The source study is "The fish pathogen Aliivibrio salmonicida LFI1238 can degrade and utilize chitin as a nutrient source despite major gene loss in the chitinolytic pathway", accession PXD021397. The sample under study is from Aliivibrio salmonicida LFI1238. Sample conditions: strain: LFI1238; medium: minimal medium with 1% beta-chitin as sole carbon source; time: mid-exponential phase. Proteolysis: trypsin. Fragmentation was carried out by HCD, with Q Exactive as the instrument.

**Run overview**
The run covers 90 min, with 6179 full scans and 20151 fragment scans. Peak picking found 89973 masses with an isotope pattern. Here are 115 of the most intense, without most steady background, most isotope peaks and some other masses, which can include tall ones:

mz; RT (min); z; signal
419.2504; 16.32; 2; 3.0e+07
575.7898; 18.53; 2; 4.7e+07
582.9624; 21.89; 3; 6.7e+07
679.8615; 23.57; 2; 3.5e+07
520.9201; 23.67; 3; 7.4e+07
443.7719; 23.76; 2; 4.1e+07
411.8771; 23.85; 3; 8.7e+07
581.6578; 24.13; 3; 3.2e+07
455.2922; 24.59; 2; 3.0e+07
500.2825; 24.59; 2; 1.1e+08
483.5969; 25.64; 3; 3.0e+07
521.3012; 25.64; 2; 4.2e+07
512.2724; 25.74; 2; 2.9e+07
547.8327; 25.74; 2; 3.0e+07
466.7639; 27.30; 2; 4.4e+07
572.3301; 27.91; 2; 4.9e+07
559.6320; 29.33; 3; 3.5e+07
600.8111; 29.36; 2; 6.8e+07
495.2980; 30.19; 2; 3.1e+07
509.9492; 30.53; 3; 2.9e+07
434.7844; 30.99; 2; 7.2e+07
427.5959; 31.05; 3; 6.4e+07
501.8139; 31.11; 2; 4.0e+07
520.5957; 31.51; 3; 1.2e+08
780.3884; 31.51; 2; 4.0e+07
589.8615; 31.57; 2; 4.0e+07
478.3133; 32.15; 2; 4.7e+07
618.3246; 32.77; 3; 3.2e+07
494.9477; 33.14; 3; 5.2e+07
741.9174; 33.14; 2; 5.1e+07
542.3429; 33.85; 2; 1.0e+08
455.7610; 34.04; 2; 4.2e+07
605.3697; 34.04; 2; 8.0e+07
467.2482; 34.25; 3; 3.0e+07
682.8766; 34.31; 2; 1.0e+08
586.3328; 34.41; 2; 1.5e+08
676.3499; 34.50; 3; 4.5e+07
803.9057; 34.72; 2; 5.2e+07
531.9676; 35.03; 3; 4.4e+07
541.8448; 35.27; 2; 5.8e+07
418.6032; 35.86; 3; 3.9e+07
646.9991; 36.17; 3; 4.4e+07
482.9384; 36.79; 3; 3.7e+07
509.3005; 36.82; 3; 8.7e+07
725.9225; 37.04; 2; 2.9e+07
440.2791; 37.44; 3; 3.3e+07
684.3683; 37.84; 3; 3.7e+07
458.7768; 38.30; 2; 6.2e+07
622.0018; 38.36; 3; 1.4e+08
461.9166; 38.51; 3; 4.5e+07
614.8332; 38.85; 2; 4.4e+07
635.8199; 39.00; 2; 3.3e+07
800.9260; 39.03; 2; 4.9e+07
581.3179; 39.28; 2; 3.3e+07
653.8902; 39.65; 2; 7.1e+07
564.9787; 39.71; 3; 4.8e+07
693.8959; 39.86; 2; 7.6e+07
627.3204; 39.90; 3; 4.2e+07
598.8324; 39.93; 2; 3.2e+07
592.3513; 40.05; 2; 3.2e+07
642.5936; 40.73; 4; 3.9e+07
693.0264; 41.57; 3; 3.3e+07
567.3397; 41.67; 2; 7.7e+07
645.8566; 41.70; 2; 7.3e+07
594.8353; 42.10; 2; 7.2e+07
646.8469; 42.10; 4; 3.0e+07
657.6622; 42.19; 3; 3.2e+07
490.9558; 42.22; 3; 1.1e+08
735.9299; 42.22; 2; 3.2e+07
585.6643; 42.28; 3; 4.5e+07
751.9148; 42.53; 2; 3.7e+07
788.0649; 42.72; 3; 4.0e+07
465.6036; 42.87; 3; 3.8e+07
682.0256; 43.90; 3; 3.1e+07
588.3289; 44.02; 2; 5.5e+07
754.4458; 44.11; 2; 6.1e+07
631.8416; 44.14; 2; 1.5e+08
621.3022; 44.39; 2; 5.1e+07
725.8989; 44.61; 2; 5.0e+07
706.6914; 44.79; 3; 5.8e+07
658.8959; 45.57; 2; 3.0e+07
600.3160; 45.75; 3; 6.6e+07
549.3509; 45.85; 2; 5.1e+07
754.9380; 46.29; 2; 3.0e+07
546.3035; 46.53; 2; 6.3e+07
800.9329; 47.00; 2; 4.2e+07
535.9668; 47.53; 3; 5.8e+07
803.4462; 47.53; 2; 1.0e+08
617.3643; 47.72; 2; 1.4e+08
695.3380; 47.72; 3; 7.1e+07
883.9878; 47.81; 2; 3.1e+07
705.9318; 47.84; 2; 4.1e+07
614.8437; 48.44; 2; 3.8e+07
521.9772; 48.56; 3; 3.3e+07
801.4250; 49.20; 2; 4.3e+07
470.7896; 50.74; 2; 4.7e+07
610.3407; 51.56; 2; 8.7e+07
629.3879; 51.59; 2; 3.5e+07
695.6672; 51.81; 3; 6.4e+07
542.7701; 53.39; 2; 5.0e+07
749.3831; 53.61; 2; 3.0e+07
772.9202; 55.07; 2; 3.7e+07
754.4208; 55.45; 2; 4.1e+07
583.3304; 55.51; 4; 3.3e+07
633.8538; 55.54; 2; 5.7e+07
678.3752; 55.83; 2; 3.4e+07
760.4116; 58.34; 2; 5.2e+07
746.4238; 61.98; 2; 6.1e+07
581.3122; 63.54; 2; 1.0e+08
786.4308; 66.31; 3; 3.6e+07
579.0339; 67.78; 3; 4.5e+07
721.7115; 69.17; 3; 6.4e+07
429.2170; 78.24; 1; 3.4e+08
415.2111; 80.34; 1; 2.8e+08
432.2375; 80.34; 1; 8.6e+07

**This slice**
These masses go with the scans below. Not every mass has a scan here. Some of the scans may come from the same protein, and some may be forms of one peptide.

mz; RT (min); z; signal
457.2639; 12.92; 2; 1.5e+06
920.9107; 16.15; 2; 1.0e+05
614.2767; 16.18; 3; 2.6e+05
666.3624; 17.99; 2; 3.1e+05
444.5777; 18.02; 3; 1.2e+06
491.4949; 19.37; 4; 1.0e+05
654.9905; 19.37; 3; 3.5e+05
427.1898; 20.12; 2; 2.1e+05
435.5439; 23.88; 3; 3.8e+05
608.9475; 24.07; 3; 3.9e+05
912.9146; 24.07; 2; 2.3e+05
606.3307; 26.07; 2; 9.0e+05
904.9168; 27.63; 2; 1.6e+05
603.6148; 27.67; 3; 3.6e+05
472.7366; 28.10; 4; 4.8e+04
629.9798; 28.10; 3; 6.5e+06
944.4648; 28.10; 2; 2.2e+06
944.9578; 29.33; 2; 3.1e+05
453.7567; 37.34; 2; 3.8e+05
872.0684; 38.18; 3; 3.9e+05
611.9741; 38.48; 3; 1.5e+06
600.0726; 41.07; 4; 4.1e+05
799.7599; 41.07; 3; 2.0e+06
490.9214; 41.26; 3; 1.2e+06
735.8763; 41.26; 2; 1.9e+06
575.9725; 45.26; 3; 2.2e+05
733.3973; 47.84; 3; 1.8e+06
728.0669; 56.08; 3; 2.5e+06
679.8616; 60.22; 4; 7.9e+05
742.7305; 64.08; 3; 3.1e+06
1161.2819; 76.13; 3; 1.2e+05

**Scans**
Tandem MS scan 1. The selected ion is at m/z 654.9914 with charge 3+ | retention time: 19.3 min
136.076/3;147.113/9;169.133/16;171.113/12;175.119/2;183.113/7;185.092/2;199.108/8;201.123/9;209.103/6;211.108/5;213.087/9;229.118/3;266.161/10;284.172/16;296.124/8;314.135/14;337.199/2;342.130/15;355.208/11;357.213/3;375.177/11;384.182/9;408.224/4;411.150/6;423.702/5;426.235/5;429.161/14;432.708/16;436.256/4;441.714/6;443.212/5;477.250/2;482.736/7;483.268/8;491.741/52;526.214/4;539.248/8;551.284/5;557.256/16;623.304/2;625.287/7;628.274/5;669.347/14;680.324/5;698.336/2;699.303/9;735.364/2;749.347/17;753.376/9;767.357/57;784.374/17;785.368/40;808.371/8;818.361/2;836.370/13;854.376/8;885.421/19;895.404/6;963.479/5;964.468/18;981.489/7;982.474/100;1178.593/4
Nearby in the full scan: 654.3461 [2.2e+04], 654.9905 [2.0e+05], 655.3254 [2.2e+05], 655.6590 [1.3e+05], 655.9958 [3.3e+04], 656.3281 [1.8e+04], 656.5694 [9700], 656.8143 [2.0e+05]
Candidate: EVKPDESPVPTDWQAHK
Confidence in the match: 99%
Not ruled out: nothing close
From: O-antigen length determinant protein (wzz, B6EPI3)
Fragment matches: 982.474 [y8], 767.357 [b7-H2O], 491.741 [y8(2+)], 785.368 [b7], 885.421 [y7], 964.468 [b9-NH3], 784.374 [y6], 432.708 [b8-H2O(2+)], 284.172 [y2], 342.130 [int. PDE], 314.135 [int. ESP], 429.161 [int. PDES], 669.347 [y5], 171.113 [int. PT-CO], 355.208 [y3], 266.161 [y2-H2O], 201.123 [a2], 384.182 [b7-H2O(2+)], 147.113 [y1], 213.087 [int. PD], 296.124 [int. ESP-H2O], 483.268 [y4], 199.108 [int. PT], 981.489 [b9], 625.287 [int. PDESPV], 482.736 [b9-NH3(2+)], 209.103 [int. AH], 441.714 [b8(2+)], 211.108 [b2-H2O], 963.479 [b9-H2O], 680.324 [b6-H2O], 628.274 [int. PTDWQ], 551.284 [b5-H2O], 443.212 [y7(2+)], 1178.593 [y10], 436.256 [b4-H2O], 526.214 [int. PDESP], 229.118 [b2], 357.213 [b3], 337.199 [y3-H2O], 185.092 [int. SP], 698.336 [b6]

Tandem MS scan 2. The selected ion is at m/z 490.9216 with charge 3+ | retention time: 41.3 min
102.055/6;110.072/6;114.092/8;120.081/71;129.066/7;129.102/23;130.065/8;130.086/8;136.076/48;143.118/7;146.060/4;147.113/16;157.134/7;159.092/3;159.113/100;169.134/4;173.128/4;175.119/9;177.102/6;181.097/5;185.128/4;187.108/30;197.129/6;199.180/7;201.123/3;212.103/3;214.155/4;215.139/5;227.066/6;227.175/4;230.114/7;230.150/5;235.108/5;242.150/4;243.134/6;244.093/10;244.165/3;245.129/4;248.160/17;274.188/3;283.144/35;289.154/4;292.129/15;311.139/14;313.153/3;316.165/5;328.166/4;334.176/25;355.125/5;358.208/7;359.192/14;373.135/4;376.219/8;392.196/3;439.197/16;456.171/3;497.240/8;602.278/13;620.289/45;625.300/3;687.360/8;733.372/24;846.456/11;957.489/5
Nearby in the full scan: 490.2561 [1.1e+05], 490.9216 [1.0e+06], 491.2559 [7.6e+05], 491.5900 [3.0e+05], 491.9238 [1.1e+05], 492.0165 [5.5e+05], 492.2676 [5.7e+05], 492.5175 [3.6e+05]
Candidate: SVFYQLIEDQTK
Confidence in the match: 99%
Not ruled out: nothing close
From: O-antigen length determinant protein (wzz, B6EPI3)
Fragment matches: 159.113 [a2], 120.081 [imm F], 136.076 [imm Y], 620.289 [y5], 283.144 [int. FY-CO], 187.108 [b2], 334.176 [b3], 733.372 [y6], 129.102 [y1-H2O], 248.160 [y2], 439.197 [int. FYQ], 147.113 [y1], 292.129 [int. YQ], 311.139 [int. FY], 359.192 [y3-NH3], 602.278 [y5-H2O], 846.456 [y7], 244.093 [int. DQ], 130.086 [y1-NH3], 497.240 [b4], 376.219 [y3], 230.114 [int. QT], 358.208 [y3-H2O], 199.180 [int. LI-CO], 102.055 [imm E], 243.134 [int. IE], 355.125 [int. EDQ-H2O], 215.139 [int. IE-CO], 957.489 [y8-NH3], 316.165 [b3-H2O], 230.150 [y2-H2O], 242.150 [int. QL], 373.135 [int. EDQ], 214.155 [int. QL-CO], 227.175 [int. LI], 212.103 [int. QT-H2O], 625.300 [b5]

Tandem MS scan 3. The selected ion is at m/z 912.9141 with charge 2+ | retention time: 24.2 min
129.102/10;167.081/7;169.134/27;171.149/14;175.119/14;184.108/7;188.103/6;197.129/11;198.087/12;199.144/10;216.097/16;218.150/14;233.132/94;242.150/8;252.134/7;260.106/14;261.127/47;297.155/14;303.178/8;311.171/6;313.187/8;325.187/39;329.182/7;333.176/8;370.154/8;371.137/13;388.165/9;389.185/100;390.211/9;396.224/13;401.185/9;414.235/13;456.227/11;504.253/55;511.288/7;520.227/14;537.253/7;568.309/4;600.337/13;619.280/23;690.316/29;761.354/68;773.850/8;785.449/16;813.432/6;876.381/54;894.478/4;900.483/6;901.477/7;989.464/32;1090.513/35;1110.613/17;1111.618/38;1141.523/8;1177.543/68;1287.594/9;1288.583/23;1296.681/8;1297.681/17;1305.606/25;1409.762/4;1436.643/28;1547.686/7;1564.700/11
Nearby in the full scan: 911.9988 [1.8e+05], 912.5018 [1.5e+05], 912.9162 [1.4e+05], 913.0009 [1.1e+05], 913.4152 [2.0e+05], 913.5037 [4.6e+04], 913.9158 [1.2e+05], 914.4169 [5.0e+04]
Candidate: M[Oxidation]IQMQSTLDAADNSGAR
Confidence in the match: 99%
Not ruled out: nothing close
From: Large ribosomal subunit protein uL14 (rplN, B6EPT5)
Fragment matches: 389.185 [b3], 233.132 [a2], 1177.543 [y12], 761.354 [y8], 504.253 [y5], 876.381 [y9], 261.127 [b2], 325.187 [b3-CH4SO], 1090.513 [y11], 989.464 [y10], 690.316 [y7], 1436.643 [y14], 1305.606 [y13], 1288.583 [y13-NH3], 619.280 [y6], 216.097 [int. QS], 260.106 [int. QM], 520.227 [b4], 175.119 [y1], 198.087 [int. QS-H2O], 197.129 [b2-CH4SO], 456.227 [b4-CH4SO], 1564.700 [y15], 390.211 [y4], 388.165 [int. QMQ], 1287.594 [y13-H2O], 303.178 [y3], 242.150 [int. IQ], 773.850 [y15-H2O(2+)], 1547.686 [y15-NH3], 188.103 [int. QS-CO]
Probably co-isolated: VVNTLGEPIDGKGPIDAK [z=2] - 199.144 [b2], 218.150 [y2], 313.187 [b3], 333.176 [y3], 414.235 [b4], 600.337 [y6], 785.449 [y8], 900.483 [y9], 1110.613 [y11], 1296.681 [y13], 1409.762 [y14]

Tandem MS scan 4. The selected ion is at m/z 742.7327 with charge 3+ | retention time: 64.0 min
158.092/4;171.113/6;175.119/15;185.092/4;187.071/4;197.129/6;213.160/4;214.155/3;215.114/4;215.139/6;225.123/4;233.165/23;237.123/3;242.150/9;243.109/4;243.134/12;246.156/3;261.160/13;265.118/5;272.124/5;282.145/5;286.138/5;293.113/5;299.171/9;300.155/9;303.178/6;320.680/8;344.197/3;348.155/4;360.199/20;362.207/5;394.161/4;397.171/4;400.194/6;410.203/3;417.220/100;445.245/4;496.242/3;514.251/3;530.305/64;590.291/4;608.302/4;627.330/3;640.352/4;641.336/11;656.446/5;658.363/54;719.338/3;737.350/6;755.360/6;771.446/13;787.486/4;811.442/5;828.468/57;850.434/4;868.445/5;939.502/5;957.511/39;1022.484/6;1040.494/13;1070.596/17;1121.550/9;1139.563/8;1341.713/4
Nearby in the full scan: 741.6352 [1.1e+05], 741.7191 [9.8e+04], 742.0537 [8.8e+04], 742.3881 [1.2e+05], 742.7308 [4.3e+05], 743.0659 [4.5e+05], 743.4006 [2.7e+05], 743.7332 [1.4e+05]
Candidate: IELDIEPTIDLNRVLGEMR
Confidence in the match: 45%
Not ruled out: something unlisted, 55%
Fragment matches: 658.363 [y11(2+)], 175.119 [y1], 243.134 [b2], 300.155 [int. LGE], 215.139 [a2], 282.145 [int. LGE-H2O], 811.442 [b14(2+)], 158.092 [y1-NH3], 225.123 [b2-H2O]

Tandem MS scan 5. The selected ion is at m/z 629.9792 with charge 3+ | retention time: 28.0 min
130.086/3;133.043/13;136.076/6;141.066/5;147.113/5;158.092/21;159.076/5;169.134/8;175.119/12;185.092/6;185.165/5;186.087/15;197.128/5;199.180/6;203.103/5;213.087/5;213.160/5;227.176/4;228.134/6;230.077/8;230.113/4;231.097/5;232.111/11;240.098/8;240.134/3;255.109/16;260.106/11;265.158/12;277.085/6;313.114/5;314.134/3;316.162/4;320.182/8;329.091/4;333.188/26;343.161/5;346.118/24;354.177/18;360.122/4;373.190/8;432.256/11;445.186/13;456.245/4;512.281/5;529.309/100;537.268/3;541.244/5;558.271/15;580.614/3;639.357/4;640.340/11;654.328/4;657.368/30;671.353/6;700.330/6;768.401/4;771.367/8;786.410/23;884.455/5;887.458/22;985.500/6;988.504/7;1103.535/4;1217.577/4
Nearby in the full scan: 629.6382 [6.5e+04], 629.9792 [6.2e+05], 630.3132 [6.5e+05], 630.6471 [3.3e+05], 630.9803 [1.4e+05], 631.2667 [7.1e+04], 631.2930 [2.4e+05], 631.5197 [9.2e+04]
Candidate: NAC[Carbamidomethyl]VLLNDTTEQPVGTR
Confidence in the match: 99%
Not ruled out: nothing close
From: Large ribosomal subunit protein uL14 (rplN, B6EPT5)
Fragment matches: 529.309 [y5], 657.368 [y6], 333.188 [y3], 346.118 [b3], 786.410 [y7], 887.458 [y8], 158.092 [a2], 558.271 [b5], 186.087 [b2], 445.186 [b4], 133.043 [imm C(cam)], 175.119 [y1], 265.158 [y5(2+)], 260.106 [int. C[Carbamidomethyl]V], 232.111 [int. C[Carbamidomethyl]V-CO], 640.340 [y6-NH3], 432.256 [y4], 373.190 [int. C[Carbamidomethyl]VL], 169.134 [int. PV-CO], 320.182 [y6-H2O(2+)], 230.077 [int. ND], 988.504 [y9], 199.180 [int. LL-CO], 185.092 [int. TT-H2O], 228.134 [int. LN], 671.353 [b6], 231.097 [int. TE], 185.165 [int. VL-CO], 141.066 [int. GT-H2O], 203.103 [int. TT], 512.281 [y5-NH3], 213.087 [int. TE-H2O], 197.128 [int. PV], 541.244 [b5-NH3], 343.161 [int. LND], 159.076 [int. GT], 213.160 [int. VL], 329.091 [b3-NH3], 1217.577 [y11], 639.357 [y6-H2O], 227.176 [int. LL], 1103.535 [y10], 768.401 [y7-H2O], 316.162 [y3-NH3], 654.328 [b6-NH3], 456.245 [int. LLND]

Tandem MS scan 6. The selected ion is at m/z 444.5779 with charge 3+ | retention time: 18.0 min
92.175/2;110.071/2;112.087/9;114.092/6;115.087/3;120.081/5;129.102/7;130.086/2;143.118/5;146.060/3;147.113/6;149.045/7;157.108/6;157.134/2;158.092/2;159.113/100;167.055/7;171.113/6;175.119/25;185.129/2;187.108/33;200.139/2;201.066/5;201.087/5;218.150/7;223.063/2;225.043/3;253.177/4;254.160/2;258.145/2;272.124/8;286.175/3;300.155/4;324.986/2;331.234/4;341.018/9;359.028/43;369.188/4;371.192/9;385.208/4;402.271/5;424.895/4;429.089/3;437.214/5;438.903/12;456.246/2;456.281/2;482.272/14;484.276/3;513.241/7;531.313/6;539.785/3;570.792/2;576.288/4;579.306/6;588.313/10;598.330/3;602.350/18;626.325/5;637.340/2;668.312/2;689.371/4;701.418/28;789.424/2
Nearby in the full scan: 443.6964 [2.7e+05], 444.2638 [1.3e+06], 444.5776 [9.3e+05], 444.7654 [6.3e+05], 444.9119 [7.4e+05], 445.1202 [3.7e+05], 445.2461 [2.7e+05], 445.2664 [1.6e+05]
Candidate: RPDGSIIRFDR
Confidence in the match: 99%
Not ruled out: nothing close
From: Large ribosomal subunit protein uL14 (rplN, B6EPT5)
Fragment matches: 175.119 [y1], 482.272 [y8(2+)], 438.903 [prec-NH3(3+)], 588.313 [y10(2+)], 112.087 [imm R-NH3], 513.241 [b5], 157.108 [y1-H2O], 579.306 [b10(2+)], 120.081 [imm F], 626.325 [b6], 437.214 [y3], 369.188 [b3], 576.288 [y4-NH3], 689.371 [y5-NH3], 539.785 [y9(2+)], 598.330 [a6], 570.792 [b10-NH3(2+)], 254.160 [b2], 158.092 [y1-NH3], 258.145 [int. GSI]
Probably co-isolated: SVVAEAIAK [z=2] - 147.113 [y1], 187.108 [b2], 218.150 [y2], 286.175 [b3], 331.234 [y3], 402.271 [y4], 531.313 [y5], 602.350 [y6], 701.418 [y7]

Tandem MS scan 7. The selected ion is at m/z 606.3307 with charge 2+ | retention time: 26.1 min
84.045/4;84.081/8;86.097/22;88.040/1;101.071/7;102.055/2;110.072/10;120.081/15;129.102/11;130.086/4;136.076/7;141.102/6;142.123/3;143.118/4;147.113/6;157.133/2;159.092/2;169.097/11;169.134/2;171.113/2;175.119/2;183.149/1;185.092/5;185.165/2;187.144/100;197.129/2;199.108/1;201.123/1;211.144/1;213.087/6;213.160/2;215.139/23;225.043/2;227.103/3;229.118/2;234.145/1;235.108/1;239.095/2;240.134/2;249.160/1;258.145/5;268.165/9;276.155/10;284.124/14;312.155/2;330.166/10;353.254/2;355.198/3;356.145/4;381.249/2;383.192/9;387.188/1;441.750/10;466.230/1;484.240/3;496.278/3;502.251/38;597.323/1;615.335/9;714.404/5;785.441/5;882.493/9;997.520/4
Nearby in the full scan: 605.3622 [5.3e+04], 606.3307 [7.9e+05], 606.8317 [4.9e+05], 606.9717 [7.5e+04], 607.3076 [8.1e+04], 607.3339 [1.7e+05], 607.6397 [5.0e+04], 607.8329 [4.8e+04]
Candidate: TIDPAVIPEEK
Confidence in the match: 99%
Not ruled out: nothing close
From: O-antigen length determinant protein (wzz, B6EPI3)
Fragment matches: 187.144 [a2], 502.251 [y4], 215.139 [b2], 86.097 [imm L/I], 284.124 [int. DPA], 129.102 [y1-H2O], 169.097 [int. PA], 441.750 [y8(2+)], 330.166 [b3], 276.155 [y2], 615.335 [y5], 268.165 [int. PAV], 383.192 [int. DPAV], 882.493 [y8], 84.081 [imm K-NH3], 213.087 [int. DP], 141.102 [int. PA-CO], 147.113 [y1], 714.404 [y6], 185.092 [int. DP-CO], 785.441 [y7], 258.145 [y2-H2O], 84.045 [imm E-H2O], 143.118 [int. AV-CO], 356.145 [int. PEE], 130.086 [y1-NH3], 997.520 [y9], 227.103 [int. PE], 484.240 [y4-H2O], 102.055 [imm E], 229.118 [int. ID], 381.249 [int. PAVI], 185.165 [int. VI-CO], 312.155 [b3-H2O], 213.160 [int. VI], 197.129 [b2-H2O], 171.113 [int. AV], 199.108 [int. PE-CO], 597.323 [b6], 183.149 [int. IP-CO], 211.144 [int. IP], 387.188 [y3-H2O], 201.123 [int. ID-CO], 88.040 [imm D]

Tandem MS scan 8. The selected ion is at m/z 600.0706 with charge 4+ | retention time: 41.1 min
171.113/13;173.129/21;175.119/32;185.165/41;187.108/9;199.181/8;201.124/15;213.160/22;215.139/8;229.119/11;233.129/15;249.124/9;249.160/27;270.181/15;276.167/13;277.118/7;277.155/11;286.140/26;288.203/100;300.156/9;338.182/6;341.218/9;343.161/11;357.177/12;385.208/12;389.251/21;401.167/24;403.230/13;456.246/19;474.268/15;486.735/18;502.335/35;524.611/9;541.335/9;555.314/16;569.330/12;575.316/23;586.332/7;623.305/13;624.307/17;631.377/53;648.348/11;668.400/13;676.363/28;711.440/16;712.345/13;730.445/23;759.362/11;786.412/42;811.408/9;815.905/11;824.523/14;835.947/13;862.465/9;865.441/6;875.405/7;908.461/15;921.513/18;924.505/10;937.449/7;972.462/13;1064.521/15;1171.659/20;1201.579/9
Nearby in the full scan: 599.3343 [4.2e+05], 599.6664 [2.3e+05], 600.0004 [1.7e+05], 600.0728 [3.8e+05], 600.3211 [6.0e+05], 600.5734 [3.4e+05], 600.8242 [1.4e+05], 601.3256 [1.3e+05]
Candidate: IVGIDAVVLSTQHSDSVTTADLR
Confidence in the match: 99%
Not ruled out: nothing close
From: S-adenosylmethionine synthase (metK, B6EMV8)
Fragment matches: 288.203 [y2], 185.165 [a2], 175.119 [y1], 676.363 [y6], 286.140 [int. GID], 575.316 [y5], 213.160 [b2], 270.181 [b3], 474.268 [y4], 1064.521 [y10], 668.400 [b7], 403.230 [y3], 357.177 [int. GIDA], 569.330 [b6], 385.208 [int. VGID], 815.905 [y15(2+)], 759.362 [y14(2+)], 1201.579 [y11], 862.465 [y8], 300.156 [int. IDA], 541.335 [a6], 865.441 [y16(2+)]
Probably co-isolated: SKLDGLLGHHIPSTDVVEILTR [z=4] - 276.167 [y2], 389.251 [y3], 502.335 [y4], 631.377 [y5], 730.445 [y6], 921.513 [b9], 1171.659 [b11]

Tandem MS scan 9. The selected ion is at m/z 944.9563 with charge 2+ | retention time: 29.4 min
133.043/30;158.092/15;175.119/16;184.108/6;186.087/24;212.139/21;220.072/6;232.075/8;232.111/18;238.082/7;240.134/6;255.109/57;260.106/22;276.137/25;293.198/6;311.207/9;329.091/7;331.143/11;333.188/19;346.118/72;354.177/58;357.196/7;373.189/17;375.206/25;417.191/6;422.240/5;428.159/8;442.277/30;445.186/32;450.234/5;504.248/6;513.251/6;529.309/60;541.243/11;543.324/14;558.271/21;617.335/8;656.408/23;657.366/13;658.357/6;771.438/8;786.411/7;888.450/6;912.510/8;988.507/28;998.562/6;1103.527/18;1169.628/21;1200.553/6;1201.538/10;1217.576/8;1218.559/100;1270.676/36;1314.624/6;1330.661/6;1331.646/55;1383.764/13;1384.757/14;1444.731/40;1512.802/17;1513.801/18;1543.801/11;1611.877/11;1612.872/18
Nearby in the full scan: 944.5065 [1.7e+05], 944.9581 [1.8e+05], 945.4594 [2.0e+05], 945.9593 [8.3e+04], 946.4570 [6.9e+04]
Relative to scan 5, this peptide measures about 0.98 Da heavier. Shared peaks include scan 5's b5, y1, y3, y5, y6, y7, y9 and y10. Shifted by that mass: scan 5's y11 to 1218.559.
Candidate: NAC[Carbamidomethyl]VLLN[Deamidated]DTTEQPVGTR
Confidence in the match: 99%
Not ruled out: nothing close
From: Large ribosomal subunit protein uL14 (rplN, B6EPT5)
Fragment matches: 1218.559 [y11], 346.118 [b3], 529.309 [y5], 1331.646 [y12], 1444.731 [y13], 445.186 [b4], 133.043 [imm C(cam)], 988.507 [y9], 186.087 [b2], 260.106 [int. C[Carbamidomethyl]V], 558.271 [b5], 333.188 [y3], 232.111 [int. C[Carbamidomethyl]V-CO], 1103.527 [y10], 373.189 [int. C[Carbamidomethyl]VL], 175.119 [y1], 158.092 [a2], 657.366 [y6], 331.143 [int. AC[Carbamidomethyl]V], 1543.801 [y14], 541.243 [b5-NH3], 1201.538 [y11-NH3], 428.159 [b4-NH3], 232.075 [int. AC[Carbamidomethyl]], 329.091 [b3-NH3], 786.411 [y7], 1200.553 [y11-H2O], 417.191 [a4], 1314.624 [y12-NH3]

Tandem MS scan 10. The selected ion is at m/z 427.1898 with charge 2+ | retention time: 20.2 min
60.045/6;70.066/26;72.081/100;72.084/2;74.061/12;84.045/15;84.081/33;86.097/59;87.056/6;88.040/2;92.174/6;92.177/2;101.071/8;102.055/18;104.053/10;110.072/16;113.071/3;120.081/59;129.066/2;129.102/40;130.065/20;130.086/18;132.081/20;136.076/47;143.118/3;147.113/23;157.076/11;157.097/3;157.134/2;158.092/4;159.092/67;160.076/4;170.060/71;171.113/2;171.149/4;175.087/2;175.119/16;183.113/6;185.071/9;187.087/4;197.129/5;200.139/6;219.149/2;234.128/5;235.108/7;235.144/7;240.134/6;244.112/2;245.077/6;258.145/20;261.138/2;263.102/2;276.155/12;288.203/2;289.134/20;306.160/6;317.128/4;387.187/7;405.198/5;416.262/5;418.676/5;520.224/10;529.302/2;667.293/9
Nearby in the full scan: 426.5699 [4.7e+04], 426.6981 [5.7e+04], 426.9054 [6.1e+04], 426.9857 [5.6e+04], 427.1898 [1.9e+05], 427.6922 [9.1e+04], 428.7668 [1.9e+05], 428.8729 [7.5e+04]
Candidate: TDISDM[Oxidation]R
Confidence in the match: 60%
Not ruled out: something unlisted, 40%
From: O-antigen length determinant protein (wzz, B6EPI3), if the peptide is right
Fragment matches: 86.097 [imm L/I], 175.119 [y1], 74.061 [a1], 104.053 [imm M], 60.045 [imm S], 418.676 [prec-NH3(2+)], 158.092 [y1-NH3], 88.040 [imm D]

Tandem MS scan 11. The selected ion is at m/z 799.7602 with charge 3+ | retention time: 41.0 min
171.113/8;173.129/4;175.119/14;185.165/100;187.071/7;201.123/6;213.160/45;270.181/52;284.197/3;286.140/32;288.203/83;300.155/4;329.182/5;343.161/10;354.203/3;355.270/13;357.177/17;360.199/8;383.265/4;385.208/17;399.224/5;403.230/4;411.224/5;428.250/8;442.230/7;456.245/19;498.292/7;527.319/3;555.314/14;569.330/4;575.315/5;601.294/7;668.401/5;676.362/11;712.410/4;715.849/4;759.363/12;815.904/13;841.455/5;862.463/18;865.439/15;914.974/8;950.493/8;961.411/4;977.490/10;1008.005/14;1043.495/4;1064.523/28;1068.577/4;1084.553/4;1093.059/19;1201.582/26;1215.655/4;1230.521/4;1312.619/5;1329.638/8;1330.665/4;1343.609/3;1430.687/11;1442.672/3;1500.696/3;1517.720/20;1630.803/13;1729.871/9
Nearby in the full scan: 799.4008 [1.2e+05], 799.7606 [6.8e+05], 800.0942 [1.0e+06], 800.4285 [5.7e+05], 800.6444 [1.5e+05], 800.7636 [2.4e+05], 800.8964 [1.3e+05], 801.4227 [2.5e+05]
Same neutral mass as scan 8, at another charge and at about the same time. Shared peaks include scan 8's y5, y6, y8, y10, y11, y14(2+), y15(2+) and y16(2+).
Candidate: IVGIDAVVLSTQHSDSVTTADLR
Confidence in the match: 99%
Not ruled out: nothing close
From: S-adenosylmethionine synthase (metK, B6EMV8)
Fragment matches: 185.165 [a2], 288.203 [y2], 270.181 [b3], 213.160 [b2], 286.140 [int. GID], 1064.523 [y10], 1201.582 [y11], 1517.720 [y14], 1093.059 [y21(2+)], 862.463 [y8], 385.208 [int. VGID], 357.177 [int. GIDA], 865.439 [y16(2+)], 1008.005 [y19(2+)], 175.119 [y1], 1630.803 [y15], 355.270 [a4], 815.904 [y15(2+)], 759.363 [y14(2+)], 1430.687 [y13], 676.362 [y6], 977.490 [y9], 1729.871 [y16], 914.974 [y17(2+)], 171.113 [int. GI], 1329.638 [y12], 950.493 [y18(2+)], 187.071 [int. DA], 498.292 [b5], 601.294 [y11(2+)], 201.123 [int. LS], 399.224 [int. IDAV], 575.315 [y5], 1312.619 [y12-NH3], 668.401 [b7], 403.230 [y3], 300.155 [int. IDA], 569.330 [b6], 715.849 [y13(2+)], 383.265 [b4], 173.129 [int. LS-CO], 1084.553 [y21-NH3(2+)], 1500.696 [y14-NH3]

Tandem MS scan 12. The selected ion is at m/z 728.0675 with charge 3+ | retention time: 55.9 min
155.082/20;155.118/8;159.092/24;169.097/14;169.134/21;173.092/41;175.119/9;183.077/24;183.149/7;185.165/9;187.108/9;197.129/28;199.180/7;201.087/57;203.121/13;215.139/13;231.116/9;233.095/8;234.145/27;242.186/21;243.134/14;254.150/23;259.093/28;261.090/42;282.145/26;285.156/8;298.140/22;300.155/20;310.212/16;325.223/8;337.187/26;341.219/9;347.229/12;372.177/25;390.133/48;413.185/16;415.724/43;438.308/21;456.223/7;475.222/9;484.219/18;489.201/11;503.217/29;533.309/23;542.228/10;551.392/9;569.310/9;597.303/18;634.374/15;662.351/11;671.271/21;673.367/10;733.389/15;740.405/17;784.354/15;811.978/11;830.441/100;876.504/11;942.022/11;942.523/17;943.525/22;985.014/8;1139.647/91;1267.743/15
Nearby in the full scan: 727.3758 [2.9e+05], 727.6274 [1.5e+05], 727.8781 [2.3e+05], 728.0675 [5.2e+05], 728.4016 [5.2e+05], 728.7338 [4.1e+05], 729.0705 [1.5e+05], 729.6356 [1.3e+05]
Candidate: EAVMEEIIKPVLPAEWLSK
Confidence in the match: 99%
Not ruled out: nothing close
From: S-adenosylmethionine synthase (metK, B6EMV8)
Fragment matches: 830.441 [y7], 1139.647 [y10], 201.087 [b2], 390.133 [int. MEE], 415.724 [y7(2+)], 261.090 [int. ME], 173.092 [a2], 503.217 [int. MEEI], 259.093 [int. EE], 197.129 [int. PV], 234.145 [y2], 282.145 [b3-H2O], 372.177 [int. EEI], 183.077 [b2-H2O], 159.092 [imm W], 533.309 [y4], 298.140 [int. PAE], 943.525 [y8], 169.134 [int. PV-CO], 438.308 [int. IKPV], 242.186 [int. IK], 671.271 [b6-H2O], 300.155 [b3], 484.219 [int. PAEW], 597.303 [int. PAEWL], 942.523 [y16(2+) M+1], 310.212 [int. PVL], 413.185 [b4-H2O], 1267.743 [y11], 784.354 [b7-H2O], 634.374 [y11(2+)], 733.389 [y6], 243.134 [int. EI], 169.097 [int. PA], 215.139 [int. EI-CO], 203.121 [int. VM-CO], 347.229 [y3], 489.201 [int. VMEE], 876.504 [y15(2+)], 811.978 [y14(2+)], 942.022 [y16(2+)], 662.351 [y5], 542.228 [b5-H2O], 231.116 [int. VM], 325.223 [int. KPV], 233.095 [int. ME-CO]

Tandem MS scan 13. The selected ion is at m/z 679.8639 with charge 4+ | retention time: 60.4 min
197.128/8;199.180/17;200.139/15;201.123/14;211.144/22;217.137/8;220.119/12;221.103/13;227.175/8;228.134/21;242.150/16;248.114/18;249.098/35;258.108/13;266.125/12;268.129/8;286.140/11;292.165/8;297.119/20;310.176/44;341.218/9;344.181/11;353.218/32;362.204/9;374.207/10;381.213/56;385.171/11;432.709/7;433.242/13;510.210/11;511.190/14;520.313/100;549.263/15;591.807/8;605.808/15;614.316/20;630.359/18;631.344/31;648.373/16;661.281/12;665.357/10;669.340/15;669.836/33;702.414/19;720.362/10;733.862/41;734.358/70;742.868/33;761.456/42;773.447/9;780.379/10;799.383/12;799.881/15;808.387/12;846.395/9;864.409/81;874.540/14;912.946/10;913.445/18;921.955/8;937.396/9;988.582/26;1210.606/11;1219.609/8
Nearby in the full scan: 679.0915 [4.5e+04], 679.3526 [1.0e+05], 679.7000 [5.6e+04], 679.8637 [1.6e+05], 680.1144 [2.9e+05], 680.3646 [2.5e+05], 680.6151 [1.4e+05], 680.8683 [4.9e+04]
Candidate: QHFDLRPYGLQEMLNLLQPIYK
Confidence in the match: 90%
Not ruled out: nothing close
From: S-adenosylmethionine synthase (metK, B6EMV8)
Fragment matches: 520.313 [y4], 734.358 [b12-NH3(2+)], 310.176 [y2], 761.456 [y6], 733.862 [b12-H2O(2+)], 249.098 [b2-NH3], 669.836 [b11-NH3(2+)], 742.868 [b12(2+)], 631.344 [y5-NH3], 988.582 [y8], 211.144 [int. PI], 228.134 [int. LN], 614.316 [b10(2+)], 248.114 [b2-H2O], 913.445 [b15-NH3(2+)], 199.180 [int. LL-CO], 242.150 [int. LQ], 648.373 [y5], 669.340 [b11-H2O(2+)], 799.881 [b13-NH3(2+)], 200.139 [int. LN-CO], 605.808 [b10-NH3(2+)], 549.263 [b9-NH3(2+)], 874.540 [y7], 511.190 [b4-NH3], 258.108 [int. QE], 808.387 [b13(2+)], 799.383 [b13-H2O(2+)], 266.125 [b2], 1210.606 [b10-NH3], 510.210 [b4-H2O], 374.207 [int. PIY], 912.946 [b15-H2O(2+)], 780.379 [b6-NH3], 341.218 [int. LNL], 227.175 [int. LL], 292.165 [y2-H2O], 921.955 [b15(2+)]

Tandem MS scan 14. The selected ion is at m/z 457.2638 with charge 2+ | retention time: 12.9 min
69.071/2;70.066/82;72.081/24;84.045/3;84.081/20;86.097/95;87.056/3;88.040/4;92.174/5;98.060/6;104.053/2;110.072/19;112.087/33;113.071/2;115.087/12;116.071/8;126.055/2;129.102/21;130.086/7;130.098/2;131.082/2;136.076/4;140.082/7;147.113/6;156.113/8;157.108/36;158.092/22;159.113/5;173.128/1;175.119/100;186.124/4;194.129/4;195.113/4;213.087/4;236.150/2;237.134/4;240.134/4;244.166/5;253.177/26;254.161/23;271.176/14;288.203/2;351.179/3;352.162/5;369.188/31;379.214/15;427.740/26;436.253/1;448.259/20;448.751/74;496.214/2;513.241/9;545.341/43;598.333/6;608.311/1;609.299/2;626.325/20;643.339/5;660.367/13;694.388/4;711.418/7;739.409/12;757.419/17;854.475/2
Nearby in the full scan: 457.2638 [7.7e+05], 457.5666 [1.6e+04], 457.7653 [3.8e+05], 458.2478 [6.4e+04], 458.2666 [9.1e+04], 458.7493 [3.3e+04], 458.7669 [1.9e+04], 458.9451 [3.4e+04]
Relative to scan 6, this peptide measures about 418.20 Da lighter. The peaks in common include that scan's b2, b3, b5, b6 and y1. Shifted by that mass, divided by the ion's charge: that scan's y10(2+) to 379.214 (y7(2+) here).
Candidate: RPDGSIIR
Confidence in the match: 99%
Not ruled out: nothing close
From: Large ribosomal subunit protein uL14 (rplN, B6EPT5)
Fragment matches: 175.119 [y1], 86.097 [imm L/I], 70.066 [imm P], 448.751 [prec-NH3(2+)], 545.341 [y5], 157.108 [y1-H2O], 112.087 [imm R-NH3], 369.188 [b3], 254.161 [b2], 158.092 [y1-NH3], 448.259 [prec-H2O(2+)], 626.325 [b6], 757.419 [y7], 379.214 [y7(2+)], 271.176 [y2-NH3], 660.367 [y6], 739.409 [b7], 513.241 [b5], 711.418 [a7], 598.333 [a6], 643.339 [y6-NH3], 352.162 [b3-NH3], 213.087 [int. PD], 237.134 [b2-NH3], 88.040 [imm D], 351.179 [b3-H2O], 609.299 [b6-NH3], 496.214 [b5-NH3], 288.203 [y2], 236.150 [b2-H2O], 608.311 [b6-H2O]

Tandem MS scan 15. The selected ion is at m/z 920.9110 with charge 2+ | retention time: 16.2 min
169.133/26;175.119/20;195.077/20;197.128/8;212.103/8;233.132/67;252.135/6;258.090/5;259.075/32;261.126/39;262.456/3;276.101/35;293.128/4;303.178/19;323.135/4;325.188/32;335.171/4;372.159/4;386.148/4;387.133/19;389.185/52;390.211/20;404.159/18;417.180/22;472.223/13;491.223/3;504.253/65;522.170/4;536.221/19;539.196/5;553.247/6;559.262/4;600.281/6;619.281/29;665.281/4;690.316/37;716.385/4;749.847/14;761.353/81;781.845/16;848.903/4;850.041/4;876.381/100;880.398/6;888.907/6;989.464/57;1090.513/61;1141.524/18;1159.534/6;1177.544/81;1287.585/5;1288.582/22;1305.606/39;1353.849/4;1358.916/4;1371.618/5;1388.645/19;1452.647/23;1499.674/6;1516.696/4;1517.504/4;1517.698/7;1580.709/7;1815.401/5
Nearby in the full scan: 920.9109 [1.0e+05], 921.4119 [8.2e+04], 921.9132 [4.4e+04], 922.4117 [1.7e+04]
Relative to scan 3, this peptide measures about 15.99 Da heavier. Recurring here: that scan's y6, y7, y8, y9, y10, y11, y12 and y13. Shifted by that mass: scan 3's b4 to 536.221, y14 to 1452.647, y15 to 1580.709.
Candidate: M[Oxidation]IQM[Oxidation]QSTLDAADNSGAR
Confidence in the match: 99%
Not ruled out: nothing close
From: Large ribosomal subunit protein uL14 (rplN, B6EPT5)
Fragment matches: 876.381 [y9], 761.353 [y8], 1177.544 [y12], 233.132 [a2], 504.253 [y5], 1090.513 [y11], 989.464 [y10], 389.185 [b3], 261.126 [b2], 1305.606 [y13], 690.316 [y7], 276.101 [int. QM[Oxidation]], 325.188 [b3-CH4SO], 619.281 [y6], 1452.647 [y14], 1288.582 [y13-NH3], 390.211 [y4], 175.119 [y1], 303.178 [y3], 1388.645 [y14-CH4SO], 536.221 [b4], 404.159 [int. QM[Oxidation]Q], 781.845 [y15-H2O(2+)], 472.223 [b4-CH4SO], 197.128 [b2-CH4SO], 1580.709 [y15], 1517.698 [y15-CH4SO M+1], 600.281 [b5-CH4SO], 888.907 [prec-CH4SO(2+)], 1159.534 [y12-H2O], 1287.585 [y13-H2O], 1516.696 [y15-CH4SO], 372.159 [b3-NH3]

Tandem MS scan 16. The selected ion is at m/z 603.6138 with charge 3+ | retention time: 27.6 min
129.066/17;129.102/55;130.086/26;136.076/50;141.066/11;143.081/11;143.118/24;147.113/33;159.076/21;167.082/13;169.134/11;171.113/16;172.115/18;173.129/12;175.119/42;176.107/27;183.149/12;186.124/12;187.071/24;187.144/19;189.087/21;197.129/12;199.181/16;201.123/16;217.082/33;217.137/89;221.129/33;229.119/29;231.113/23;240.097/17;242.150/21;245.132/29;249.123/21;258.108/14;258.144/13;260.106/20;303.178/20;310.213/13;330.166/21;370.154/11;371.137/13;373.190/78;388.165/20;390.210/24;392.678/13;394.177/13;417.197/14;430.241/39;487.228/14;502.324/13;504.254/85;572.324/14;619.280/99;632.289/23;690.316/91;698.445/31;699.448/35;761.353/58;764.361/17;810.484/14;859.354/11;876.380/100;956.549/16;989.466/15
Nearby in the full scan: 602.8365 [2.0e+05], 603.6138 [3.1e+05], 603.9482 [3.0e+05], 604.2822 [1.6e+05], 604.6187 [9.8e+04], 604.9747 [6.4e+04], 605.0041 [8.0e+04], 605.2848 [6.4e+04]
Compared with scan 3, this peptide measures about 15.99 Da lighter. Recurring here: scan 3's y3, y4, y5, y6, y7, y8, y9 and y10. Shifted by that mass: scan 3's b2 to 245.132, b3 to 373.190.
Candidate: MIQMQSTLDAADNSGAR
Confidence in the match: 99%
Not ruled out: nothing close
From: Large ribosomal subunit protein uL14 (rplN, B6EPT5)
Fragment matches: 876.380 [y9], 619.280 [y6], 690.316 [y7], 217.137 [a2], 504.254 [y5], 373.190 [b3], 761.353 [y8], 175.119 [y1], 229.119 [int. LD], 245.132 [b2], 390.210 [y4], 187.071 [int. DA], 632.289 [b5], 242.150 [int. IQ], 330.166 [int. TLD], 159.076 [int. DA-CO], 189.087 [int. ST], 303.178 [y3], 260.106 [int. QM], 388.165 [int. QMQ], 129.066 [int. GA], 201.123 [int. LD-CO], 989.466 [y10], 417.197 [int. STLD], 258.108 [int. DAA], 487.228 [y5-NH3], 859.354 [y9-NH3], 143.081 [int. AA]

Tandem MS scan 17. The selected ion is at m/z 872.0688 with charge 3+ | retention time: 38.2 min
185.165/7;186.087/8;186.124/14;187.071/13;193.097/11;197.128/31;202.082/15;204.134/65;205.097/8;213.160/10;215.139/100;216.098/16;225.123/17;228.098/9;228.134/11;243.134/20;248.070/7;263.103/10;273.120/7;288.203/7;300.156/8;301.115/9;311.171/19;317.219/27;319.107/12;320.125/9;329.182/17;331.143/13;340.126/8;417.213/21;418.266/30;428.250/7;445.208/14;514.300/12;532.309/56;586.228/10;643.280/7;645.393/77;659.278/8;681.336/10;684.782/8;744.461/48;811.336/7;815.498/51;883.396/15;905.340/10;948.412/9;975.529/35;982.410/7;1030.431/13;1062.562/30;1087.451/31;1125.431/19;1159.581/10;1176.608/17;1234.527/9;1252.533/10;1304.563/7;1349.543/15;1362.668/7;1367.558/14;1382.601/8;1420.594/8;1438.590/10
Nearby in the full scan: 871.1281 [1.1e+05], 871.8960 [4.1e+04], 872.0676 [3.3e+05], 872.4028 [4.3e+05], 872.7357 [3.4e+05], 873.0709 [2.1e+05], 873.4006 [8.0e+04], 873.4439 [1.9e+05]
Candidate: EIGYVHSDM[Oxidation]GFDANSC[Carbamidomethyl]AVLNTIGK
Confidence in the match: 99%
Not ruled out: nothing close
From: S-adenosylmethionine synthase (metK, B6EMV8)
Fragment matches: 215.139 [a2], 645.393 [y6], 204.134 [y2], 532.309 [y5], 815.498 [y8], 744.461 [y7], 975.529 [y9], 1087.451 [b10-H2O], 1062.562 [y10], 418.266 [y4], 317.219 [y3], 243.134 [b2], 311.171 [int. LNT-H2O], 1176.608 [y11], 225.123 [b2-H2O], 329.182 [int. LNT], 216.098 [int. NT], 202.082 [int. NS], 883.396 [b8-H2O], 1349.543 [b12-H2O], 1367.558 [b12], 445.208 [b4-H2O], 186.124 [y2-H2O], 1030.431 [b9-H2O], 331.143 [int. C[Carbamidomethyl]AV], 187.071 [int. DA], 319.107 [int. SC[Carbamidomethyl]A], 514.300 [y5-H2O], 228.134 [int. LN], 681.336 [b6-H2O], 263.103 [int. FD], 1438.590 [b13], 213.160 [int. VL], 1159.581 [y11-NH3], 1252.533 [b11], 301.115 [int. DAN], 320.125 [int. GFD], 1420.594 [b13-H2O], 205.097 [int. GF], 186.087 [int. AN], 340.126 [int. HSD], 300.156 [b3], 185.165 [int. VL-CO], 428.250 [int. VLNT], 1362.668 [y13], 273.120 [int. ANS], 811.336 [b15-H2O(2+)], 248.070 [int. SC[Carbamidomethyl]]

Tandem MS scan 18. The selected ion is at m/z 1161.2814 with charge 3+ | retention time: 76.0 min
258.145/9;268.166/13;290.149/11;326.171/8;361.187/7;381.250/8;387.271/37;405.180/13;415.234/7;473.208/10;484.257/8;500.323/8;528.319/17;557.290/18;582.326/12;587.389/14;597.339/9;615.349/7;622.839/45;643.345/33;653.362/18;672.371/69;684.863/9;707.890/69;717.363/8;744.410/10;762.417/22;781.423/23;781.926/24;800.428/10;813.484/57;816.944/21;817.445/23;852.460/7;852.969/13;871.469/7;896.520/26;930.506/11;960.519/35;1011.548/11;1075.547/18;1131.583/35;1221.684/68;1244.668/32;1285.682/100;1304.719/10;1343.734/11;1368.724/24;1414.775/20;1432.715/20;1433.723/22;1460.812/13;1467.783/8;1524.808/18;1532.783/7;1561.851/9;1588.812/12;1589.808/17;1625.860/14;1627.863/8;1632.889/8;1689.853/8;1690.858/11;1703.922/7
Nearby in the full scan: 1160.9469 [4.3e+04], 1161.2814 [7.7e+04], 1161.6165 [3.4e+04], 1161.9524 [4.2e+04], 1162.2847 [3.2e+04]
Candidate: no peptide assigned

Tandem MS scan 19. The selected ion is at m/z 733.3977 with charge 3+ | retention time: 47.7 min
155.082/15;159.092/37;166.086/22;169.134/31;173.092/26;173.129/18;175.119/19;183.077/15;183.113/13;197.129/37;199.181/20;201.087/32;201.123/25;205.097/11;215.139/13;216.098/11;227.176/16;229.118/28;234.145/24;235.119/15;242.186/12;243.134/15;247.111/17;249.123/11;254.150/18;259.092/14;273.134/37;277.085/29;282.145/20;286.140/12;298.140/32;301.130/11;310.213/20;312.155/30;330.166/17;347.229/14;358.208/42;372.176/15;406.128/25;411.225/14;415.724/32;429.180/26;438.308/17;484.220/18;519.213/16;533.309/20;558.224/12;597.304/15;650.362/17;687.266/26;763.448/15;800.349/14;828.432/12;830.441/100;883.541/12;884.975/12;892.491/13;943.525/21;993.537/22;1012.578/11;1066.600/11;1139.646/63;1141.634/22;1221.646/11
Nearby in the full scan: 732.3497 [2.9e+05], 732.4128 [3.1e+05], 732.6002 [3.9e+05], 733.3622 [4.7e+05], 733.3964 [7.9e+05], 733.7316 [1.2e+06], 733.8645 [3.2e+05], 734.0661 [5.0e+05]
Compared with scan 12, this peptide measures about 15.99 Da heavier. The peaks in common include that scan's b2, y2, y3, y4, y7, y7(2+), y8 and y10.
Candidate: EAVM[Oxidation]EEIIKPVLPAEWLSK
Confidence in the match: 90%
Not ruled out: nothing close
From: S-adenosylmethionine synthase (metK, B6EMV8)
Fragment matches: 830.441 [y7], 1139.646 [y10], 159.092 [imm W], 298.140 [int. PAE], 201.087 [b2], 415.724 [y7(2+)], 173.092 [a2], 687.266 [b6-H2O], 429.180 [b4-H2O], 406.128 [int. M[Oxidation]EE], 234.145 [y2], 943.525 [y8], 533.309 [y4], 310.213 [int. PVL], 282.145 [b3-H2O], 484.220 [int. PAEW], 438.308 [int. IKPV], 519.213 [int. M[Oxidation]EEI], 372.176 [int. EEI], 597.304 [int. PAEWL], 183.077 [b2-H2O], 800.349 [b7-H2O], 347.229 [y3], 411.225 [int. LPAE], 558.224 [b5-H2O]
Probably co-isolated: IDTVLGDASALEEGLLNKPGGK [z=3] - 229.118 [b2], 330.166 [b3], 358.208 [y4], 883.541 [y9], 1012.578 [y10]

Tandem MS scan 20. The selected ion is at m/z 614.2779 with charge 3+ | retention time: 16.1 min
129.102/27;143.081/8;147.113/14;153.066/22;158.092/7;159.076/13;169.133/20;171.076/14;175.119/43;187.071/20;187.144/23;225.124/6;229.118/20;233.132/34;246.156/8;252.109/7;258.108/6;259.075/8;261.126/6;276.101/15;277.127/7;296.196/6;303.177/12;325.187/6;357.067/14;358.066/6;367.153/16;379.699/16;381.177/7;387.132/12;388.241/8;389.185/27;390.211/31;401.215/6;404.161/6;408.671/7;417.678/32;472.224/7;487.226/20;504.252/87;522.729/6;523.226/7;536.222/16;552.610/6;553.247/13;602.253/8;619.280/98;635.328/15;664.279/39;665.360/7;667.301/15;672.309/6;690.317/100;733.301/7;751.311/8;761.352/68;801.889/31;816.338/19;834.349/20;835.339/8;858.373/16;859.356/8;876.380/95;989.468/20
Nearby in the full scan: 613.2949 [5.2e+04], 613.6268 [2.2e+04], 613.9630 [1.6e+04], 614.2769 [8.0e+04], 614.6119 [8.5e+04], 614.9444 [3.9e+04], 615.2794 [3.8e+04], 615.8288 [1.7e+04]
Same neutral mass as scan 15, at another charge and at about the same time. Shared peaks include scan 15's y3, y4, y5, y6, y7, y8, y9 and y10.
Candidate: M[Oxidation]IQM[Oxidation]QSTLDAADNSGAR
Confidence in the match: 99%
Not ruled out: nothing close
From: Large ribosomal subunit protein uL14 (rplN, B6EPT5)
Fragment matches: 690.317 [y7], 619.280 [y6], 876.380 [y9], 504.252 [y5], 761.352 [y8], 175.119 [y1], 664.279 [b5], 233.132 [a2], 390.211 [y4], 389.185 [b3], 229.118 [int. LD], 834.349 [b7-H2O], 487.226 [y5-NH3], 187.071 [int. DA], 989.468 [y10], 858.373 [y9-H2O], 536.222 [b4], 276.101 [int. QM[Oxidation]], 159.076 [int. DA-CO], 303.177 [y3], 751.311 [b6], 246.156 [y2], 143.081 [int. AA], 859.356 [y9-NH3], 602.253 [y6-NH3], 835.339 [b7-NH3], 381.177 [y8(2+)], 733.301 [b6-H2O], 472.224 [b4-CH4SO], 158.092 [y1-NH3], 258.108 [int. DAA], 261.126 [b2], 404.161 [int. QM[Oxidation]Q], 672.309 [y7-H2O], 325.187 [b3-CH4SO]

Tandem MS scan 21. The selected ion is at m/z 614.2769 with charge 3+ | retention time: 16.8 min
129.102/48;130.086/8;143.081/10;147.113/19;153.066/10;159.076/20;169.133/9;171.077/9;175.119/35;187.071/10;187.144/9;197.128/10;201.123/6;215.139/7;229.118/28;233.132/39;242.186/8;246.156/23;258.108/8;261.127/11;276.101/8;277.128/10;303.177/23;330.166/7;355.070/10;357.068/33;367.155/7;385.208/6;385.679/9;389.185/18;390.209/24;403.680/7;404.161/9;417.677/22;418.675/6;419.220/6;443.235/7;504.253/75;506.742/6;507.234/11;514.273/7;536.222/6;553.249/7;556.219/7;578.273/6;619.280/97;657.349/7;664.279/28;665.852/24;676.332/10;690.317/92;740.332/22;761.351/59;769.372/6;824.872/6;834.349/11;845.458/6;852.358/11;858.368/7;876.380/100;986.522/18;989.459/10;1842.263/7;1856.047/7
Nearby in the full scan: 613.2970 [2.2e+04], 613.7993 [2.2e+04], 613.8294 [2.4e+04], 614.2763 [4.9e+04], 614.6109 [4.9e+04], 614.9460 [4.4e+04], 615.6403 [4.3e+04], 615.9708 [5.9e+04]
The same neutral mass as scan 15, in a different charge state. Shared peaks include scan 15's y3, y4, y5, y6, y7, y8, y9 and y10.
Candidate: M[Oxidation]IQM[Oxidation]QSTLDAADNSGAR
Confidence in the match: 99%
Not ruled out: nothing close
From: Large ribosomal subunit protein uL14 (rplN, B6EPT5)
Fragment matches: 876.380 [y9], 619.280 [y6], 690.317 [y7], 504.253 [y5], 761.351 [y8], 233.132 [a2], 175.119 [y1], 229.118 [int. LD], 664.279 [b5], 390.209 [y4], 246.156 [y2], 303.177 [y3], 159.076 [int. DA-CO], 389.185 [b3], 261.127 [b2], 834.349 [b7-H2O], 852.358 [b7], 197.128 [b2-CH4SO], 143.081 [int. AA], 989.459 [y10], 187.071 [int. DA], 187.144 [int. TL-CO], 404.161 [int. QM[Oxidation]Q], 276.101 [int. QM[Oxidation]], 258.108 [int. DAA], 215.139 [int. TL], 858.368 [y9-H2O], 330.166 [int. TLD], 201.123 [int. LD-CO], 536.222 [b4]

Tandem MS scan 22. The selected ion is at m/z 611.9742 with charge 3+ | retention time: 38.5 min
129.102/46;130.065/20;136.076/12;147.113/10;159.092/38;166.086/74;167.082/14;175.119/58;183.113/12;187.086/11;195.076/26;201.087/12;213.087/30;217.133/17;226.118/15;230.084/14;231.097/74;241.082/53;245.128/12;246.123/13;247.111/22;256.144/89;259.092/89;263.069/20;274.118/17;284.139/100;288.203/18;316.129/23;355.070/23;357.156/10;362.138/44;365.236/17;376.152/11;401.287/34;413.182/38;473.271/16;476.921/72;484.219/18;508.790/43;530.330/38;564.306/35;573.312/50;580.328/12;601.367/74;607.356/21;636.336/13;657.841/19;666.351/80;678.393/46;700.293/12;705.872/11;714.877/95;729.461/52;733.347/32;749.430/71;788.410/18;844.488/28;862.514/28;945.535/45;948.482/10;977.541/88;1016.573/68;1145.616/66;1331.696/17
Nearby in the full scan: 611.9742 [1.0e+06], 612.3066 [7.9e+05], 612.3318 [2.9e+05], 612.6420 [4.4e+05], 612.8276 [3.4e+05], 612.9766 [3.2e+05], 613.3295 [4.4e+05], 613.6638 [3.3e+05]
Candidate: EEFPWEATDKAEILR
Confidence in the match: 99%
Not ruled out: nothing close
From: S-adenosylmethionine synthase (metK, B6EMV8)
Fragment matches: 284.139 [int. PW], 714.877 [y12(2+)], 259.092 [b2], 256.144 [int. PW-CO], 666.351 [y11(2+)], 601.367 [y5], 231.097 [a2], 476.921 [y12(3+)], 1016.573 [y9], 1145.616 [y10], 175.119 [y1], 241.082 [b2-H2O], 729.461 [y6], 573.312 [y10(2+)], 945.535 [y8], 508.790 [y9(2+)], 530.330 [y4], 159.092 [imm W], 413.182 [int. PWE], 564.306 [y10-H2O(2+)], 401.287 [y3], 844.488 [y7], 316.129 [int. WE], 657.841 [y11-NH3(2+)], 288.203 [y2], 788.410 [y13(2+)], 484.219 [int. PWEA], 365.236 [y6(2+)], 217.133 [int. FP-CO], 1331.696 [y11], 473.271 [y8(2+)], 201.087 [int. EA], 700.293 [int. PWEATD], 245.128 [int. FP], 705.872 [y12-H2O(2+)]

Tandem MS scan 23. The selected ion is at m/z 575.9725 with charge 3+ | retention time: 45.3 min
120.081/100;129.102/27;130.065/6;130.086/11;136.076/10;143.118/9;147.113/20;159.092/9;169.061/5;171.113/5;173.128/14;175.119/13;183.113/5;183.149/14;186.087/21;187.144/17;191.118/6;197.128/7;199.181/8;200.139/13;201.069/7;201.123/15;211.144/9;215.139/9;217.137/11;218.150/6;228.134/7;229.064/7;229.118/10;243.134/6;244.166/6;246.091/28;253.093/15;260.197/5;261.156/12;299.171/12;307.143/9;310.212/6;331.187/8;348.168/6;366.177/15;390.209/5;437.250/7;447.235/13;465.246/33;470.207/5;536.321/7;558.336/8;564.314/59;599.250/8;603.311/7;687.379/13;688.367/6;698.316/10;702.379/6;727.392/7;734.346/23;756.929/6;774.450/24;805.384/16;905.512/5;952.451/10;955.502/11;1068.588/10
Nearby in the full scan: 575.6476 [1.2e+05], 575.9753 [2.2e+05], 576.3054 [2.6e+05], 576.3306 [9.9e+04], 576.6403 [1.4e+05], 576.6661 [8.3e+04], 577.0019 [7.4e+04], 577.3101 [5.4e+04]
Candidate: HDLVVPLFAGTEWNK
Confidence in the match: 99%
Not ruled out: nothing close
From: O-antigen length determinant protein (wzz, B6EPI3)
Fragment matches: 120.081 [imm F], 564.314 [b5], 465.246 [b4], 129.102 [y1-H2O], 774.450 [b7], 734.346 [y6], 147.113 [y1], 805.384 [y7], 201.123 [int. DL-CO], 366.177 [b3], 253.093 [b2], 183.149 [int. PL-CO], 447.235 [y3], 261.156 [y2], 130.086 [y1-NH3], 952.451 [y8], 229.118 [int. DL], 159.092 [imm W], 211.144 [int. PL], 331.187 [b6(2+)], 536.321 [a5], 197.128 [int. VP], 437.250 [a4], 310.212 [int. VPL], 348.168 [b3-H2O]

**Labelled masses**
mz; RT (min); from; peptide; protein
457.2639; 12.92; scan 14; RPDGSIIR; rplN
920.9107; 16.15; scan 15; M[Oxidation]IQM[Oxidation]QSTLDAADNSGAR; rplN
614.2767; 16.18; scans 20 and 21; M[Oxidation]IQM[Oxidation]QSTLDAADNSGAR; rplN
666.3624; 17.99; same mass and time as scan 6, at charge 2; RPDGSIIRFDR; rplN
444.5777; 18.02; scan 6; RPDGSIIRFDR; rplN
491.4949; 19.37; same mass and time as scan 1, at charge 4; EVKPDESPVPTDWQAHK; wzz
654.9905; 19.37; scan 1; EVKPDESPVPTDWQAHK; wzz
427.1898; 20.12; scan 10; TDISDM[Oxidation]R (uncertain); wzz, if the peptide is right
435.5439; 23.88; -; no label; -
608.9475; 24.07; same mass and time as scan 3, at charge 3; M[Oxidation]IQMQSTLDAADNSGAR; rplN
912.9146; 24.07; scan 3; M[Oxidation]IQMQSTLDAADNSGAR; rplN
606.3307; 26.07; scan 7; TIDPAVIPEEK; wzz
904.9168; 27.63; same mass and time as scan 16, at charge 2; MIQMQSTLDAADNSGAR; rplN
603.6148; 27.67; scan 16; MIQMQSTLDAADNSGAR; rplN
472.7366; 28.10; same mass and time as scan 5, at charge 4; NAC[Carbamidomethyl]VLLNDTTEQPVGTR; rplN
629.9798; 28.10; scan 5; NAC[Carbamidomethyl]VLLNDTTEQPVGTR; rplN
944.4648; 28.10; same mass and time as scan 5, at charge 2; NAC[Carbamidomethyl]VLLNDTTEQPVGTR; rplN
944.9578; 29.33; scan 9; NAC[Carbamidomethyl]VLLN[Deamidated]DTTEQPVGTR; rplN
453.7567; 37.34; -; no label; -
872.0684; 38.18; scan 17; EIGYVHSDM[Oxidation]GFDANSC[Carbamidomethyl]AVLNTIGK; metK
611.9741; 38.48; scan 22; EEFPWEATDKAEILR; metK
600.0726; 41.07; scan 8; IVGIDAVVLSTQHSDSVTTADLR; metK
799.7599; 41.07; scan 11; IVGIDAVVLSTQHSDSVTTADLR; metK
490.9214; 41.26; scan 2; SVFYQLIEDQTK; wzz
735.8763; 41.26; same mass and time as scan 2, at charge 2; SVFYQLIEDQTK; wzz
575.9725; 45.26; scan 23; HDLVVPLFAGTEWNK; wzz
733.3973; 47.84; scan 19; EAVM[Oxidation]EEIIKPVLPAEWLSK; metK
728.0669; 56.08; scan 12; EAVMEEIIKPVLPAEWLSK; metK
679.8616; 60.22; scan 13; QHFDLRPYGLQEMLNLLQPIYK; metK
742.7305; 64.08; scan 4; IELDIEPTIDLNRVLGEMR (only a guess); -
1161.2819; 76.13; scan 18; no label; -

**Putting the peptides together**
- Scans 1, 2, 7 and 23: 4 peptides of O-antigen length determinant protein (wzz, B6EPI3). These scans cover residues 125-139, 161-177, 250-261 and 276-286 of its 325 residues. Scan 10 may belong here too.
- Scans 3, 5, 6, 9, 14, 15, 16, 20 and 21: 4 peptides of Large ribosomal subunit protein uL14 (rplN, B6EPT5). These scans cover residues 1-17 and 71-98 of its 123 residues.
- Scans 8, 11, 12, 13, 17, 19 and 22: 5 peptides of S-adenosylmethionine synthase (metK, B6EMV8). These scans cover residues 75-98, 178-219, 332-353 and 364-378 of its 384 residues.